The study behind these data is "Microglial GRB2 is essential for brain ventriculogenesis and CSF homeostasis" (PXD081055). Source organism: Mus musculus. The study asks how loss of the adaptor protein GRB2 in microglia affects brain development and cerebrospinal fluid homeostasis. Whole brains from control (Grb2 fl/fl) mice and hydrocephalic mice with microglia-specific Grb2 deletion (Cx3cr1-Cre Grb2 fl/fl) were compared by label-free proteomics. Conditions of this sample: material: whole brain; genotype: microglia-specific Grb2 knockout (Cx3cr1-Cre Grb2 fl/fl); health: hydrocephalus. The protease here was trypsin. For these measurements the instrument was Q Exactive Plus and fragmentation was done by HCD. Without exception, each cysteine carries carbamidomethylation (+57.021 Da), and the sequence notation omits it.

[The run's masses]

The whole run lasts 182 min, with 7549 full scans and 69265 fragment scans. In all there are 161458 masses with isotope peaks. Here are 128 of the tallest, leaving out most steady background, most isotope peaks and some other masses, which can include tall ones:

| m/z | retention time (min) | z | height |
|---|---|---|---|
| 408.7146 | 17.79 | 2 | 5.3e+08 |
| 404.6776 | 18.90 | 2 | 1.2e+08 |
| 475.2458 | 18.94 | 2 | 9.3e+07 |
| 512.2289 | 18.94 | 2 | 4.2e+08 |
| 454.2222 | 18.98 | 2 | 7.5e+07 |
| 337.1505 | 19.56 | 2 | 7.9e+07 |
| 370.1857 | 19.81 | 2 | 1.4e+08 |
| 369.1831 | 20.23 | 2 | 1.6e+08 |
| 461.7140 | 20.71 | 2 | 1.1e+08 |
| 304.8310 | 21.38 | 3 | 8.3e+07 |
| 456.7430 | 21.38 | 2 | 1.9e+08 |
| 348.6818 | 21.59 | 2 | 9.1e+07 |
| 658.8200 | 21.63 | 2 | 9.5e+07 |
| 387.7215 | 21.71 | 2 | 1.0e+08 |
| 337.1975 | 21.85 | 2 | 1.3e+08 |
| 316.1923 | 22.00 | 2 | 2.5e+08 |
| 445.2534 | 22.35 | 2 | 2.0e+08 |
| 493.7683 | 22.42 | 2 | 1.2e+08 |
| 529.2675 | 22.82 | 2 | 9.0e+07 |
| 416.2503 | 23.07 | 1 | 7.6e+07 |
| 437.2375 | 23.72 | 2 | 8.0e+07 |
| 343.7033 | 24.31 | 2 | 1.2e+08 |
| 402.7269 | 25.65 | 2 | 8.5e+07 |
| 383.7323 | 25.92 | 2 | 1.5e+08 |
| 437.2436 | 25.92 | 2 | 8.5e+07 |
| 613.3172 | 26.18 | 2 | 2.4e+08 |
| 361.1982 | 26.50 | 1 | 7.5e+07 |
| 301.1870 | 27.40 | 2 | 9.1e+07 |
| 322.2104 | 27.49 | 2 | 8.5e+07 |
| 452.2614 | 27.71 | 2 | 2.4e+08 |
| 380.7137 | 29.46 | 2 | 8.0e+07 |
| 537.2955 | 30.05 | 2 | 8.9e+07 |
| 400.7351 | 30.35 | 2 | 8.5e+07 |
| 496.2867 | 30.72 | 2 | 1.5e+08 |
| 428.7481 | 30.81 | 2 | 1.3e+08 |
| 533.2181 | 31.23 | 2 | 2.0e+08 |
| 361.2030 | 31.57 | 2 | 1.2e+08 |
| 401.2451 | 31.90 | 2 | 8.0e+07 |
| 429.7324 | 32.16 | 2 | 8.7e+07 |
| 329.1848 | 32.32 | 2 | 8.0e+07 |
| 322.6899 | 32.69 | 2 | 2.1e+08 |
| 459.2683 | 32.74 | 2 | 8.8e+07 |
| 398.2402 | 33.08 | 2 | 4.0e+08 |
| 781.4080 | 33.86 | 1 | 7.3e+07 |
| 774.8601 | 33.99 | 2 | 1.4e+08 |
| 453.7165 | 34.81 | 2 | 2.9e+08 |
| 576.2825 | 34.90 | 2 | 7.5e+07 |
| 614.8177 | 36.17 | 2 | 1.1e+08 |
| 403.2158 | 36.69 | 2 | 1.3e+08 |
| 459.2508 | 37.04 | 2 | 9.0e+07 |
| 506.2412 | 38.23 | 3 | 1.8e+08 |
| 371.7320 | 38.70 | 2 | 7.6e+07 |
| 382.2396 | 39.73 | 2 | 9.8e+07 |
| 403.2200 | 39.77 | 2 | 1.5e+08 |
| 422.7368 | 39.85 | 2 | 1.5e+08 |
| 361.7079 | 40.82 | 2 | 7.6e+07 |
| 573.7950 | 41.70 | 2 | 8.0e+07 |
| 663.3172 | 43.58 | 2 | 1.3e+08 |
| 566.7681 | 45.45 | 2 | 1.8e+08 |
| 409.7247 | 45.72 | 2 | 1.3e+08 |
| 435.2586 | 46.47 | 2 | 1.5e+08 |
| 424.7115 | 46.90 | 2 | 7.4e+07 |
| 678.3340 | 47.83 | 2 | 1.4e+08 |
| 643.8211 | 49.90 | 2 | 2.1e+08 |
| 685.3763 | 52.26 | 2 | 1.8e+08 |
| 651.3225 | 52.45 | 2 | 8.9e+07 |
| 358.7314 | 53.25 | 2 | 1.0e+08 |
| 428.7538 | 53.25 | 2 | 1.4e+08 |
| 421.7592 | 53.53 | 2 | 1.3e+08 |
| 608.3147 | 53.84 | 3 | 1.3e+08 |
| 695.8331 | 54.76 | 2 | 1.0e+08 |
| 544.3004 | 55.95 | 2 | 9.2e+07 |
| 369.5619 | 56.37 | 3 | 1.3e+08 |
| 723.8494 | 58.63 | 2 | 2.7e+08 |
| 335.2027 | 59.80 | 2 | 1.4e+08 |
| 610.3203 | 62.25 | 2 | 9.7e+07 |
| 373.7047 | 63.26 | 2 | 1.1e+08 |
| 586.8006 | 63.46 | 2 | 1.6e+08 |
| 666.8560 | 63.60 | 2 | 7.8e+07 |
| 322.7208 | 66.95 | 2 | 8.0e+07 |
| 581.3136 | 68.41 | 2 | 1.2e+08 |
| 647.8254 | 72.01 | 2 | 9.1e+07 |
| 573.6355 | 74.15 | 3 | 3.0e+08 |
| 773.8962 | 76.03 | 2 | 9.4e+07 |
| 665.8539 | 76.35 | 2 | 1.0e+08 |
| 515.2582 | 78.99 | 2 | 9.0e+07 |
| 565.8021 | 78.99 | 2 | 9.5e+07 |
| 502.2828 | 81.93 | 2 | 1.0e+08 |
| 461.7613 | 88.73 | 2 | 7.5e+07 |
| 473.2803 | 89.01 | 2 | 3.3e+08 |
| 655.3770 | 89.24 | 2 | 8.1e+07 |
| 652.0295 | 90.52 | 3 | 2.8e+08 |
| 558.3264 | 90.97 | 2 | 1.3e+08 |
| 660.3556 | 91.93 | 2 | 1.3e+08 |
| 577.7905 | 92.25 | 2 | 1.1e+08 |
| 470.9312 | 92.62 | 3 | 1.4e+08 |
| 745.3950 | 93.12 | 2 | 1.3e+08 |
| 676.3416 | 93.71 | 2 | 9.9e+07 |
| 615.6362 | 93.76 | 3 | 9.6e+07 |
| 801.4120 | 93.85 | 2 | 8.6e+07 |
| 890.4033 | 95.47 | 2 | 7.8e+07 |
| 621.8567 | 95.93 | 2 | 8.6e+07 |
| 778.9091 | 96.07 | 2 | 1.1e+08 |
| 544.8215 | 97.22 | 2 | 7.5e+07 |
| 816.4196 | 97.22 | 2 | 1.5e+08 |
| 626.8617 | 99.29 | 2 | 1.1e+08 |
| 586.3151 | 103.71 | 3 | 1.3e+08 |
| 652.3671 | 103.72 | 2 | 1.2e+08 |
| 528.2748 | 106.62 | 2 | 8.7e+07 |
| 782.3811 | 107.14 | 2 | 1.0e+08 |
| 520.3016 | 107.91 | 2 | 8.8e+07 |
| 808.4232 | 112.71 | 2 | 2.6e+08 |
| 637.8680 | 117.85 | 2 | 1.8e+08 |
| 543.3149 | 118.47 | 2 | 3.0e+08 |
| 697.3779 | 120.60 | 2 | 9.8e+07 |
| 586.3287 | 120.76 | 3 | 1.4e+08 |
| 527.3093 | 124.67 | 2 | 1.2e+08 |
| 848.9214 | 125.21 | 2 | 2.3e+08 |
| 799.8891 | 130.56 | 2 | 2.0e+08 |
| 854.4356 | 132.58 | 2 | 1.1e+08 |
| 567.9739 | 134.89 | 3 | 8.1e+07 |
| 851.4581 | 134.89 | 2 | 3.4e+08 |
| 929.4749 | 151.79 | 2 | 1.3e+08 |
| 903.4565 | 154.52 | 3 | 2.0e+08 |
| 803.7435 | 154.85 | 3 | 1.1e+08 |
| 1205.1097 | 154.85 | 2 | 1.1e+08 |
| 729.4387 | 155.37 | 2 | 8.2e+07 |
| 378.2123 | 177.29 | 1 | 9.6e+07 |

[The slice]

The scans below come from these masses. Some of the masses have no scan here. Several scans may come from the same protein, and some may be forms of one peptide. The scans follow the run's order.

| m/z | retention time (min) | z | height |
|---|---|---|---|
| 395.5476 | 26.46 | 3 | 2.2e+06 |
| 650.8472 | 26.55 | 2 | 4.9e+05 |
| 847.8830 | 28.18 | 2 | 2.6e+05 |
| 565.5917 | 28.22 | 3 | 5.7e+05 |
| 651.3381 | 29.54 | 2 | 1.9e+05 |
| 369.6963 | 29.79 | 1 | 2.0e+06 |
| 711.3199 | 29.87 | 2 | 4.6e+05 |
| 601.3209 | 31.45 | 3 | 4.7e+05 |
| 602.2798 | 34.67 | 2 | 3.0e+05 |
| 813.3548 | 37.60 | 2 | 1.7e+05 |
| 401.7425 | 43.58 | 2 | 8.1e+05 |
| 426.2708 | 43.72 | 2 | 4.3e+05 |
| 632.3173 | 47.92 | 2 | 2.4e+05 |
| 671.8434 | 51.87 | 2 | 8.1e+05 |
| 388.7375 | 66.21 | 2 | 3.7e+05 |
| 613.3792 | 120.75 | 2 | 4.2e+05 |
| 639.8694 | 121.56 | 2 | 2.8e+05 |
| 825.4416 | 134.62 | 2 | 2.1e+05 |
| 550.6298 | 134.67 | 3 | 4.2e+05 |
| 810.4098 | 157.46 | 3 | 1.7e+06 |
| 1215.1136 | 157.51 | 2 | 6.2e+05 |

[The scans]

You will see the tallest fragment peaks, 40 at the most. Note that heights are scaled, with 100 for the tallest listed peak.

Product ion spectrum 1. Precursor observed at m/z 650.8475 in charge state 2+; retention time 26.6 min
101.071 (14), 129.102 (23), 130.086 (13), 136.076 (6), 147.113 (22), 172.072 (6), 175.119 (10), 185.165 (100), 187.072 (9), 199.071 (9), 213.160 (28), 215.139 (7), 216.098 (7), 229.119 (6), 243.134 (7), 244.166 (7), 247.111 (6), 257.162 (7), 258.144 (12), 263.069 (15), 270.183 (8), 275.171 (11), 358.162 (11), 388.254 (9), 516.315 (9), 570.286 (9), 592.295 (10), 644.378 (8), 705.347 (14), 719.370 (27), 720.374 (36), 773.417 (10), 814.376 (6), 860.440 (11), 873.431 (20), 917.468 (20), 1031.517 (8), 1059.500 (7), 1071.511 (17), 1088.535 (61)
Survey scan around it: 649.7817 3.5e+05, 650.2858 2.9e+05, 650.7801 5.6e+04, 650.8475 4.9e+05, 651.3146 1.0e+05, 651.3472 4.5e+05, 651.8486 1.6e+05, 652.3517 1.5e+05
Possible sequences:
#1 IVGNGSEQQLQK (99%)
Annotated peaks: Imm-Q = 101.071, y1-H2O = 129.102, y1-NH3 = 130.086, y1 = 147.113, internal-GN = 172.072, a2 = 185.165, b2 = 213.160, y2-H2O = 257.162, y2-NH3 = 258.144, b3 = 270.183, y2 = 275.171, y3 = 388.254, y4 = 516.315, y5 = 644.378, y6 = 773.417, y7 = 860.440, y8 = 917.468, y9 = 1031.517, y10-NH3 = 1071.511, y10 = 1088.535

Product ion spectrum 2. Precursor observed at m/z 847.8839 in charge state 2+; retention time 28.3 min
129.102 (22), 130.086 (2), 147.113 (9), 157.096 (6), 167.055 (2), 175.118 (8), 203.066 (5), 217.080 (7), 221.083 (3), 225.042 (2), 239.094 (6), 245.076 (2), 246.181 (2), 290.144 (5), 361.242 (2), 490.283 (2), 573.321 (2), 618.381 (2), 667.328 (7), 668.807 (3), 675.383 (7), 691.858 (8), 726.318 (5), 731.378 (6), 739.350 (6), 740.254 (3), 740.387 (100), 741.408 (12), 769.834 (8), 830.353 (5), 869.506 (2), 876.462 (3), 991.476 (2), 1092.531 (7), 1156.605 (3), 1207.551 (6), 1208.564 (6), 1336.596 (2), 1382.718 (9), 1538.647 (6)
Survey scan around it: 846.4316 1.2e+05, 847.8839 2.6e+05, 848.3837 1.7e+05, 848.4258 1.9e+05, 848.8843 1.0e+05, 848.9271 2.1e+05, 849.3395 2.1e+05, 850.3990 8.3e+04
Possible sequences:
#1 GVSDEDTDEEKETLK (99%)
Annotated peaks: a2 = 129.102, y1-NH3 = 130.086, y1 = 147.113, b2 = 157.096, y3 = 361.242, y4 = 490.283, y5 = 618.381, y11(2+) = 668.807, y12(2+) = 726.318, y13(2+) = 769.834, y7 = 876.462, y8 = 991.476, y9 = 1092.531, y10 = 1207.551, y10+i = 1208.564, y11 = 1336.596, y13 = 1538.647
Probably mixed in: SEPPESEAKPAPTEVK, charge 2, m/z 848.43; its peaks: b2 = 217.080, y2 = 246.181, y5 = 573.321, y7 = 741.408, y8 = 869.506, y11 = 1156.605

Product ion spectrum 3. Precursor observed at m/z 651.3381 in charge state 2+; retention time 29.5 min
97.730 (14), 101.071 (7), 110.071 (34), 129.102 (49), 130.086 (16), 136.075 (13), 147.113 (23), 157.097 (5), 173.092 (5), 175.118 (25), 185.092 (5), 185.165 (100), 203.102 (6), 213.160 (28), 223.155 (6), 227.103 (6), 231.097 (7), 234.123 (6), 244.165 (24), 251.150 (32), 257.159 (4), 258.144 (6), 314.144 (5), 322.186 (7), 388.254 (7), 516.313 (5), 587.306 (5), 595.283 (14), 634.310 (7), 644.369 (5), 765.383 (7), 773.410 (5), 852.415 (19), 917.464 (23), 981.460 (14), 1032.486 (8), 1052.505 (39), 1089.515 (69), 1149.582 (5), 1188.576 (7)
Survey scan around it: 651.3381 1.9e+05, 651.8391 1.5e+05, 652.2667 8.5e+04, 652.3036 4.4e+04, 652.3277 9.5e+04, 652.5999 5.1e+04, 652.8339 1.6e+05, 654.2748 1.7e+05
Relative to scan 1, this peptide measures about 0.98 Da heavier. Shared peaks include scan 1's b2, y1, y3, y4, y5, y6 and y8. Shifted by that mass: scan 1's y9 to 1032.486, y10 to 1089.515.
Possible sequences:
#1 IVGN(deam)GSEQQLQK (99%)
Annotated peaks: Imm-Q = 101.071, y1-H2O = 129.102, y1-NH3 = 130.086, y1 = 147.113, internal-VG = 157.097, a2 = 185.165, b2 = 213.160, y2-H2O = 257.159, y2-NH3 = 258.144, y3 = 388.254, y4 = 516.313, y5 = 644.369, y6 = 773.410, y8 = 917.464, y9 = 1032.486, y10 = 1089.515, y11 = 1188.576

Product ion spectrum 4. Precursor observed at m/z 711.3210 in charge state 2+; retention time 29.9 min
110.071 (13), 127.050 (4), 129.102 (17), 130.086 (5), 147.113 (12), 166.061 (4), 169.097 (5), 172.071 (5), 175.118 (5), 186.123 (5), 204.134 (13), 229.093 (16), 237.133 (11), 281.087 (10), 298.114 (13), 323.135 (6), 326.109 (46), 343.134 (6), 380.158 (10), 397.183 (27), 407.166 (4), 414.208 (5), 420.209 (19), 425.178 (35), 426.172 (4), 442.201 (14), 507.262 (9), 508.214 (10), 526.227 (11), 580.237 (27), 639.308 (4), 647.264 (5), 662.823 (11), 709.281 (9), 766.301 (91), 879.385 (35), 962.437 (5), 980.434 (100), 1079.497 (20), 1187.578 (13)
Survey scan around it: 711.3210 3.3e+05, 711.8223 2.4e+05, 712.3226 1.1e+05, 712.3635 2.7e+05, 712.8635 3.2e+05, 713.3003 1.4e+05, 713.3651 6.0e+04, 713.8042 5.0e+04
Possible sequences:
#1 GGGGNVTLGECSEGK (99%)
Annotated peaks: y1-H2O = 129.102, y1-NH3 = 130.086, y1 = 147.113, b3 = 172.071, y2-H2O = 186.123, y2 = 204.134, b4 = 229.093, b5-NH3 = 326.109, b5 = 343.134, a6 = 414.208, y4 = 420.209, b6-NH3 = 425.178, b6 = 442.201, b7-NH3 = 526.227, y5 = 580.237, b8-NH3 = 639.308, y6 = 709.281, y7 = 766.301, y8 = 879.385, y9 = 980.434, y10 = 1079.497

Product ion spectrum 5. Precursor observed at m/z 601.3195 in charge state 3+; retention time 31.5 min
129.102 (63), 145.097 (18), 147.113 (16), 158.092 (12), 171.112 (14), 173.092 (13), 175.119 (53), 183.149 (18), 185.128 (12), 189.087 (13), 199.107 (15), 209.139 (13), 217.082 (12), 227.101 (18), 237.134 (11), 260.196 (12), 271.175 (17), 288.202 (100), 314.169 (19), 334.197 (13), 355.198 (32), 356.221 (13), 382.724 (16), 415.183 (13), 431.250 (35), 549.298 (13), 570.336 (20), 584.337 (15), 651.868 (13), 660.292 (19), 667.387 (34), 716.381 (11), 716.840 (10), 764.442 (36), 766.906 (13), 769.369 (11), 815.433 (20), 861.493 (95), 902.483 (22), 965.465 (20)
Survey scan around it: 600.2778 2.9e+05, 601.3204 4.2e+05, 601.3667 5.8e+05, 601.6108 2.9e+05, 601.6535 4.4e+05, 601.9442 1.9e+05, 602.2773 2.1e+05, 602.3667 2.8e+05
Possible sequences:
#1 ATPTESPEKPPPPAVQR (99%)
Annotated peaks: a2 = 145.097, y1-NH3 = 158.092, internal-AV = 171.112, b2 = 173.092, y1 = 175.119, internal-ES-CO = 189.087, internal-TP = 199.107, internal-ES = 217.082, internal-PE = 227.101, y6(2+) = 334.197, internal-PEK = 355.198, y7(2+) = 382.724, internal-PTES = 415.183, y8(2+) = 431.250, y5 = 570.336, y6 = 667.387, y13(2+) = 716.381, y7 = 764.442, y14(2+) = 766.906, y15(2+) = 815.433, y8 = 861.493

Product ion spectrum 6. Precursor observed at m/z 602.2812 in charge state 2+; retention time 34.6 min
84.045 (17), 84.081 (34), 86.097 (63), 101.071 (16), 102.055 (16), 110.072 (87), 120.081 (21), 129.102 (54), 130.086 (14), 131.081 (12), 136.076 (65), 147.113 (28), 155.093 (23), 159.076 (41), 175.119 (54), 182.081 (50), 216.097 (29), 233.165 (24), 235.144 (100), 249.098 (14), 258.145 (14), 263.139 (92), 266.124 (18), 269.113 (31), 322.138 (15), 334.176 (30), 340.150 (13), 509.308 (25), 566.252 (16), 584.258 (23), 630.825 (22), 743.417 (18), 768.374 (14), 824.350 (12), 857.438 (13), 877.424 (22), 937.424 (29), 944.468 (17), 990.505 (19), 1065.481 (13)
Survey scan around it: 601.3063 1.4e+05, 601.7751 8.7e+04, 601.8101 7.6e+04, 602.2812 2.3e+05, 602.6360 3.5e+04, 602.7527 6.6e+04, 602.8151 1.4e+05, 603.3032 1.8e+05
Possible sequences:
#1 HQIEEEFDR as its M+1 isotope (85%)
#2 something else (15%)
Annotated peaks: Imm-E-H2O = 84.045, Imm-L/I = 86.097, Imm-Q = 101.071, Imm-E = 102.055, Imm-H = 110.072, Imm-F = 120.081, y1 = 175.119, b2-NH3 = 249.098, b2 = 266.124, y4 = 566.252, y7 = 937.424, y8 = 1065.481

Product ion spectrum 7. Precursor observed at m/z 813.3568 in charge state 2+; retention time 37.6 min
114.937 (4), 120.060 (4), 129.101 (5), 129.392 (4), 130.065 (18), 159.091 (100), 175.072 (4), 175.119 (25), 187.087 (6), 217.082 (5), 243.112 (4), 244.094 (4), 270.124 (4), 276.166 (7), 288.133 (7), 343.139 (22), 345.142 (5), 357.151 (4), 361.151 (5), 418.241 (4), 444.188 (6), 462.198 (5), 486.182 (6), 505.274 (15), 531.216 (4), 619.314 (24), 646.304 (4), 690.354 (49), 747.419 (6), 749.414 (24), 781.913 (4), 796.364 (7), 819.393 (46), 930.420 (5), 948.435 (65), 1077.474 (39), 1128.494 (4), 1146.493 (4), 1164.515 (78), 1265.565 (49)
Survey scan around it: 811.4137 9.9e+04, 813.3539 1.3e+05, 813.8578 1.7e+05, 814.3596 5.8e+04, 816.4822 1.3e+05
Possible sequences:
#1 SSWTSEEEANSAATR (99%)
Annotated peaks: Imm-W = 159.091, b2 = 175.072, y1 = 175.119, internal-SE = 217.082, internal-WT-H2O = 270.124, y2 = 276.166, internal-WT = 288.133, b3-H2O = 343.139, b3 = 361.151, y4 = 418.241, b4-H2O = 444.188, b4 = 462.198, y5 = 505.274, b5-H2O = 531.216, y6 = 619.314, y7 = 690.354, y8 = 819.393, y9-H2O = 930.420, y9 = 948.435, y10 = 1077.474, y11-H2O = 1146.493, y11 = 1164.515, y12 = 1265.565

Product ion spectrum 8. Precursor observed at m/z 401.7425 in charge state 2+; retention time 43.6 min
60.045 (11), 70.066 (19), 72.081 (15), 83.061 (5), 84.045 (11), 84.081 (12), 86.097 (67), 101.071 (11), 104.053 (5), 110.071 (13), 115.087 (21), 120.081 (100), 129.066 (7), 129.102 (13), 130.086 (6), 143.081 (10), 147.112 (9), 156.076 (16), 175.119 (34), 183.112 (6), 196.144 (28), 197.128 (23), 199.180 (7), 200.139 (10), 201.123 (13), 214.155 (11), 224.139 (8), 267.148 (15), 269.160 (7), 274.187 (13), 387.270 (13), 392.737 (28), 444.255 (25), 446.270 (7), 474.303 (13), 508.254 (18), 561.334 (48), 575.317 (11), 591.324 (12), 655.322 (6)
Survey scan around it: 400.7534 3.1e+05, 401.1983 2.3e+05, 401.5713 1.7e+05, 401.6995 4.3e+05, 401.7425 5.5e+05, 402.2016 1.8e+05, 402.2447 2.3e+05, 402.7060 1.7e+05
Possible sequences:
#1 QLSSLVR (90%)
#2 QISSLVR (5%)
Annotated peaks (top candidate): Imm-S = 60.045, Imm-V = 72.081, Imm-Q-NH3 = 84.045, Imm-L/I = 86.097, a1 = 101.071, y1 = 175.119, a2 = 214.155, b2-H2O = 224.139, y2 = 274.187, y3 = 387.270, p-H2O(2+) = 392.737, y4 = 474.303, y5 = 561.334

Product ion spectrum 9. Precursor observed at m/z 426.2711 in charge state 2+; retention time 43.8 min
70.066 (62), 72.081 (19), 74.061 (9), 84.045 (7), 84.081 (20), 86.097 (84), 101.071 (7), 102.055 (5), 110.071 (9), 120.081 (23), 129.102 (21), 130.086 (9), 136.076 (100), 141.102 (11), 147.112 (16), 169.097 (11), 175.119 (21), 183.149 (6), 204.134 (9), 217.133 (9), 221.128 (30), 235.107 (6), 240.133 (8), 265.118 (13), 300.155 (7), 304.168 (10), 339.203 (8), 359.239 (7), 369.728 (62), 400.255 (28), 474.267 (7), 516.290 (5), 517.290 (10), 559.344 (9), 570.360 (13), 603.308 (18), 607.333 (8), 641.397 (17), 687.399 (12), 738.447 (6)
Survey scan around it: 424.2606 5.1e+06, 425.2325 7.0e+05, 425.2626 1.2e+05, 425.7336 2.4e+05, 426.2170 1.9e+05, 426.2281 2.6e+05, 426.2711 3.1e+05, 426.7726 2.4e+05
Possible sequences:
#1 IPAAVPVGK (99%)
Annotated peaks: Imm-P = 70.066, Imm-V = 72.081, Imm-K-NH3 = 84.081, Imm-L/I = 86.097, y1-H2O = 129.102, y1-NH3 = 130.086, internal-PA-CO = 141.102, y1 = 147.112, internal-PA = 169.097, a2 = 183.149, y2 = 204.134, internal-PAA = 240.133, internal-PAAV = 339.203, y8(2+) = 369.728, y4 = 400.255, y6 = 570.360, y7 = 641.397, y8 = 738.447

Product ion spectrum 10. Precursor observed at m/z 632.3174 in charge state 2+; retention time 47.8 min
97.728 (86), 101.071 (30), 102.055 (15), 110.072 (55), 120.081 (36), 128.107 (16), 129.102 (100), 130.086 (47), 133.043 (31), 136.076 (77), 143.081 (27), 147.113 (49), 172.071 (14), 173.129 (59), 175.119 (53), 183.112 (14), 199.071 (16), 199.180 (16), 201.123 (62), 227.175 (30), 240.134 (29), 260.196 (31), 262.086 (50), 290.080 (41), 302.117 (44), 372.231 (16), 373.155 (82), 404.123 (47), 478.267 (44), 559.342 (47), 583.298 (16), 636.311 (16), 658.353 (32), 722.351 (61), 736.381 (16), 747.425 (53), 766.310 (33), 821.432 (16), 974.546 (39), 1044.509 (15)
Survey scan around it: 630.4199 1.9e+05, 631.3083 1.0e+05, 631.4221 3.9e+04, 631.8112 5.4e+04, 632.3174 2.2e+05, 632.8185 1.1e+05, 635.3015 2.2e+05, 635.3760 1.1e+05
Possible sequences:
#1 CENLSTPTTLK (99%)
Annotated peaks: Imm-E = 102.055, y1-H2O = 129.102, y1-NH3 = 130.086, a1 = 133.043, y1 = 147.113, y2 = 260.196, a2 = 262.086, b2 = 290.080, b3 = 404.123, y5 = 559.342, y7 = 747.425, y9 = 974.546

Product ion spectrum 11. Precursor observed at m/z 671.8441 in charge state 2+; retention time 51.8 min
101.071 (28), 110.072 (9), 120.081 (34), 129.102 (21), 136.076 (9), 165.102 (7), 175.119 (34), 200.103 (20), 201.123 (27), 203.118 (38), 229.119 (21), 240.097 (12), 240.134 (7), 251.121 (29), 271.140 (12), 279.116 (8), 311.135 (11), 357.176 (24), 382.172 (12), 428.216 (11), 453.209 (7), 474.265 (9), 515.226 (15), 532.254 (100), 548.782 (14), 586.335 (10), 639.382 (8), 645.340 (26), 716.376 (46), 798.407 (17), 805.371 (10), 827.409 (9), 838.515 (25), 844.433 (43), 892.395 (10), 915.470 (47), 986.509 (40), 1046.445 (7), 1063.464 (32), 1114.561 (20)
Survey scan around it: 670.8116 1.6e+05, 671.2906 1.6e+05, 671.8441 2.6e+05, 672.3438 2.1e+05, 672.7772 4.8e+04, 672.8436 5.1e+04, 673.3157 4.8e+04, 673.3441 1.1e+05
Possible sequences:
#1 VEQAAQAIPMER (99%)
Annotated peaks: Imm-Q = 101.071, y1 = 175.119, internal-QA = 200.103, a2 = 201.123, b2 = 229.119, internal-QAA = 271.140, b3 = 357.176, b4 = 428.216, y4-NH3 = 515.226, y4 = 532.254, y10-H2O(2+) = 548.782, y5 = 645.340, y6 = 716.376, y7-NH3 = 827.409, y7 = 844.433, y8 = 915.470, y9 = 986.509, y10 = 1114.561
Probably mixed in: FMGNSSEDALDR, charge 2, m/z 671.29; its peaks: b2 = 279.116, y4 = 474.265, y7 = 805.371, y8 = 892.395, y10 = 1063.464

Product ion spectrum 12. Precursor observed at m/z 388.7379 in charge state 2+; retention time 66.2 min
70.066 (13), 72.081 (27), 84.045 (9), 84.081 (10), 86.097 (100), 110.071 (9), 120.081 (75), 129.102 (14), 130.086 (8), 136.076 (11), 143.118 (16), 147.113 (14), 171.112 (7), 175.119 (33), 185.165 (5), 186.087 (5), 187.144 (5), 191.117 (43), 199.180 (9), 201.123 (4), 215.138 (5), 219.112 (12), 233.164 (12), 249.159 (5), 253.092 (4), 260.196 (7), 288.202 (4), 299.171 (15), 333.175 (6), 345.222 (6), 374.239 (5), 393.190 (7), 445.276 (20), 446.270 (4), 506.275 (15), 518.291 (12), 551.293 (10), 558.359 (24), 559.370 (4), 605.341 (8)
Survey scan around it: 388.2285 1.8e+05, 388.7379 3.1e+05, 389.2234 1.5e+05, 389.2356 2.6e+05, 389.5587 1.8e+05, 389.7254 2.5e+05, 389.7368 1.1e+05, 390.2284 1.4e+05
Possible sequences:
#1 AFIANLK (99%)
Annotated peaks: Imm-K-NH3 = 84.081, Imm-L/I = 86.097, Imm-F = 120.081, y1-H2O = 129.102, y1-NH3 = 130.086, y1 = 147.113, internal-AN = 186.087, a2 = 191.117, b2 = 219.112, y2 = 260.196, internal-IAN = 299.171, y3 = 374.239, y4 = 445.276, y5 = 558.359

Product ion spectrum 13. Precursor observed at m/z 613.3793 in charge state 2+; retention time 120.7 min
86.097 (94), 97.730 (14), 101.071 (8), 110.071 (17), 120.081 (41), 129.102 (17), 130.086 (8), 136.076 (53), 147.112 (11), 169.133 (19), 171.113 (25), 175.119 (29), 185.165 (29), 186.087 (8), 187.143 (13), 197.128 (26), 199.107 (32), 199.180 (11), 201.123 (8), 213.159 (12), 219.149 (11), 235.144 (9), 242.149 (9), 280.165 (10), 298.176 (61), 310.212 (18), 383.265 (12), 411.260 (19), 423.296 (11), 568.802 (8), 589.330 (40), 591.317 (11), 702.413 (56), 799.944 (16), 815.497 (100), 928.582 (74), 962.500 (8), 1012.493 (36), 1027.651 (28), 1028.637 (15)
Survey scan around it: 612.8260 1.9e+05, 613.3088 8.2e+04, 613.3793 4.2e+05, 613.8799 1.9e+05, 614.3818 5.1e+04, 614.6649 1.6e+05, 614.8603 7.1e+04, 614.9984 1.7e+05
Possible sequences:
#1 TPVILISEVVR (99%)
Annotated peaks: Imm-L/I = 86.097, internal-PV-CO = 169.133, a2 = 171.113, y1 = 175.119, internal-VI-CO = 185.165, internal-PV = 197.128, b2 = 199.107, internal-IS = 201.123, internal-VI = 213.159, b3-H2O = 280.165, b3 = 298.176, internal-PVI = 310.212, a4 = 383.265, b4 = 411.260, internal-PVIL = 423.296, y5 = 589.330, y6 = 702.413, y7 = 815.497, y8 = 928.582, y9 = 1027.651

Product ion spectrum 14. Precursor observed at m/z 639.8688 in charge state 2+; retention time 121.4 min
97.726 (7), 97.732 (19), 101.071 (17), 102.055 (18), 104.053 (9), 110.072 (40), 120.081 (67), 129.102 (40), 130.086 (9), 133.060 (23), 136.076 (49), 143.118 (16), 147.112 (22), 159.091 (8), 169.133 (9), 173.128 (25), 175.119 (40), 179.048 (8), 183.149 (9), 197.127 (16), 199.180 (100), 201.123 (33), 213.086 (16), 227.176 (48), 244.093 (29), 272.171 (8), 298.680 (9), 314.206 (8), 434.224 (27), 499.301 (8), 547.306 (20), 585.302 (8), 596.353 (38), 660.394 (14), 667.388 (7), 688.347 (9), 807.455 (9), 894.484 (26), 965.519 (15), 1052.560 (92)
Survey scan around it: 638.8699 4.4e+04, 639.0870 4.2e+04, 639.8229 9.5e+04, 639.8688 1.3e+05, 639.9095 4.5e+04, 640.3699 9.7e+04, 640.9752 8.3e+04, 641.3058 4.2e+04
Possible sequences:
#1 LLSASFLLTGEK (99%)
Annotated peaks: Imm-E = 102.055, Imm-F = 120.081, y1-H2O = 129.102, y1-NH3 = 130.086, y1 = 147.112, internal-LS-CO = 173.128, a2 = 199.180, internal-LS = 201.123, b2 = 227.176, b3 = 314.206, y4 = 434.224, y5 = 547.306, y6 = 660.394, y7 = 807.455, y8 = 894.484, y9 = 965.519, y10 = 1052.560

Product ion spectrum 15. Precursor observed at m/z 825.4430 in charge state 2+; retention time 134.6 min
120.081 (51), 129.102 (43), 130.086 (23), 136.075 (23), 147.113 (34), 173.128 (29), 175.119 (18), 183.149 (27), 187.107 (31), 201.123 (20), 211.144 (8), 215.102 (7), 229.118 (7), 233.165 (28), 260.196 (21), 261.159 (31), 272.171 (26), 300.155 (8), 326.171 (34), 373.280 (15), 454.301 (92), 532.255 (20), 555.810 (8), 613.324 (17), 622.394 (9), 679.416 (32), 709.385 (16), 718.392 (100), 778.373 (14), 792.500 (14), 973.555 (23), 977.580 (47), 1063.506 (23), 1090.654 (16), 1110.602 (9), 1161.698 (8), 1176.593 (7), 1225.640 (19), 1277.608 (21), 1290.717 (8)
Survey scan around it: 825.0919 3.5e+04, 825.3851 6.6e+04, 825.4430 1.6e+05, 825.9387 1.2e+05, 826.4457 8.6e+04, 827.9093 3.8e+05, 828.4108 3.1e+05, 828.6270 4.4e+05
Possible sequences:
#1 DVPIDHSDLVADLLK (98%)
Annotated peaks: y1-H2O = 129.102, y1-NH3 = 130.086, y1 = 147.113, a2 = 187.107, b2 = 215.102, y2 = 260.196, internal-ADL = 300.155, internal-PID = 326.171, y3 = 373.280, y10(2+) = 555.810, y11(2+) = 613.324, y13-H2O(2+) = 709.385, y13(2+) = 718.392, y9 = 973.555, y11 = 1225.640, b12 = 1277.608
Probably mixed in: LFVEALGQIGPAPPLK, charge 2, m/z 825.48; its peaks: b2 = 261.159, y4 = 454.301, y6 = 622.394, y7 = 679.416, y8 = 792.500, y10 = 977.580, y11 = 1090.654, y12 = 1161.698

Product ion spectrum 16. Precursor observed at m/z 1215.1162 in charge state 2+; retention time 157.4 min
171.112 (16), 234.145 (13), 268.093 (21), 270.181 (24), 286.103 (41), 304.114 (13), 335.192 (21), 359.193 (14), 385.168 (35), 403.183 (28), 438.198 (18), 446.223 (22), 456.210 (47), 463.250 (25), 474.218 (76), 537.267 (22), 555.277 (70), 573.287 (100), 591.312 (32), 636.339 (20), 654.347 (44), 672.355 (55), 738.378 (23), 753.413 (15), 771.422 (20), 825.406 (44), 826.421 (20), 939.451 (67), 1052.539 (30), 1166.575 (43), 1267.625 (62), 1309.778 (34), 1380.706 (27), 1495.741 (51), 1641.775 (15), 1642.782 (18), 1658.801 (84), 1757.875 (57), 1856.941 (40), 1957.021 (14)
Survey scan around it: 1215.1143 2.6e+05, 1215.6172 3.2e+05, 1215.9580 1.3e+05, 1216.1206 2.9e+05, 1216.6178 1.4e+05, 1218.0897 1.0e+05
Possible sequences:
#1 DSTVAVVVYDITNLNSFQQTSK (99%)
Annotated peaks: internal-VA = 171.112, y2 = 234.145, internal-VAV = 270.181, b3-H2O = 286.103, b3 = 304.114, y3 = 335.192, internal-STVA = 359.193, b4-H2O = 385.168, b4 = 403.183, y4-NH3 = 446.223, b5-H2O = 456.210, y4 = 463.250, b5 = 474.218, b6-H2O = 555.277, b6 = 573.287, y5 = 591.312, b7-H2O = 654.347, b7 = 672.355, y6 = 738.378, b8-H2O = 753.413, b8 = 771.422, y7 = 825.406, y8 = 939.451, y9 = 1052.539, y10 = 1166.575, y11 = 1267.625, y12 = 1380.706, y13 = 1495.741, y14-NH3 = 1641.775, y14-NH3+i = 1642.782, y14 = 1658.801, y15 = 1757.875, y16 = 1856.941

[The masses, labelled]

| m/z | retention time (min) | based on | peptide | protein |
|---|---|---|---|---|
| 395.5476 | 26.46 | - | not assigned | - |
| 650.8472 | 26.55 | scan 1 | IVGNGSEQQLQK | Rabgap1 |
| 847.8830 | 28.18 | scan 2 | GVSDEDTDEEKETLK | Rabgap1 |
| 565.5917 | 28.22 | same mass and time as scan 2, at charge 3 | GVSDEDTDEEKETLK | Rabgap1 |
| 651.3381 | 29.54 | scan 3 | IVGN(deam)GSEQQLQK | Rabgap1 |
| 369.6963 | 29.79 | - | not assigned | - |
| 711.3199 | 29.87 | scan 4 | GGGGNVTLGECSEGK | Htt |
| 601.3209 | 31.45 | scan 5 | ATPTESPEKPPPPAVQR | Uncharacterized protein C1orf198 homolog (Q8C3W1) |
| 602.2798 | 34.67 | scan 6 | HQIEEEFDR as its M+1 isotope | Htt |
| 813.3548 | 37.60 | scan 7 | SSWTSEEEANSAATR | Htt |
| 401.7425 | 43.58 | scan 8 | QLSSLVR | Rabgap1 (or a close relative) |
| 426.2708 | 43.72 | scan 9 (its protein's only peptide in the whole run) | IPAAVPVGK | Jam3 (rests on one peptide) |
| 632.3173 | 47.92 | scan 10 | CENLSTPTTLK | Htt |
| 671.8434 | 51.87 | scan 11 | VEQAAQAIPMER | Aplp1 |
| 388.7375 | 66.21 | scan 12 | AFIANLK | Htt |
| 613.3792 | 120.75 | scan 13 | TPVILISEVVR | Htt |
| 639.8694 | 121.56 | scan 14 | LLSASFLLTGEK | Htt |
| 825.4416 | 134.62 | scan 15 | DVPIDHSDLVADLLK | Clasp1 |
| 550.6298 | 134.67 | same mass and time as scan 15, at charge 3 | DVPIDHSDLVADLLK | Clasp1 |
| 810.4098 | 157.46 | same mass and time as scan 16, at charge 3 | DSTVAVVVYDITNLNSFQQTSK | Rab6b |
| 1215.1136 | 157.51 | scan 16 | DSTVAVVVYDITNLNSFQQTSK | Rab6b |

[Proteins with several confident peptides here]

- Scans 1, 2, 3 and 8: 3 peptides of Rab GTPase-activating protein 1 (Rabgap1, A2AWA9). These scans cover residues 51-62, 553-559 and 985-999 of its 1064 residues. 1 of the peptides could also come from a close relative.
- Scans 4, 6, 7, 10, 12, 13 and 14: 7 peptides of Huntingtin (Htt, P42859). These scans cover residues 233-239, 667-678, 1087-1101, 1696-1710, 1940-1950, 2669-2679 and 3078-3086 of its 3119 residues.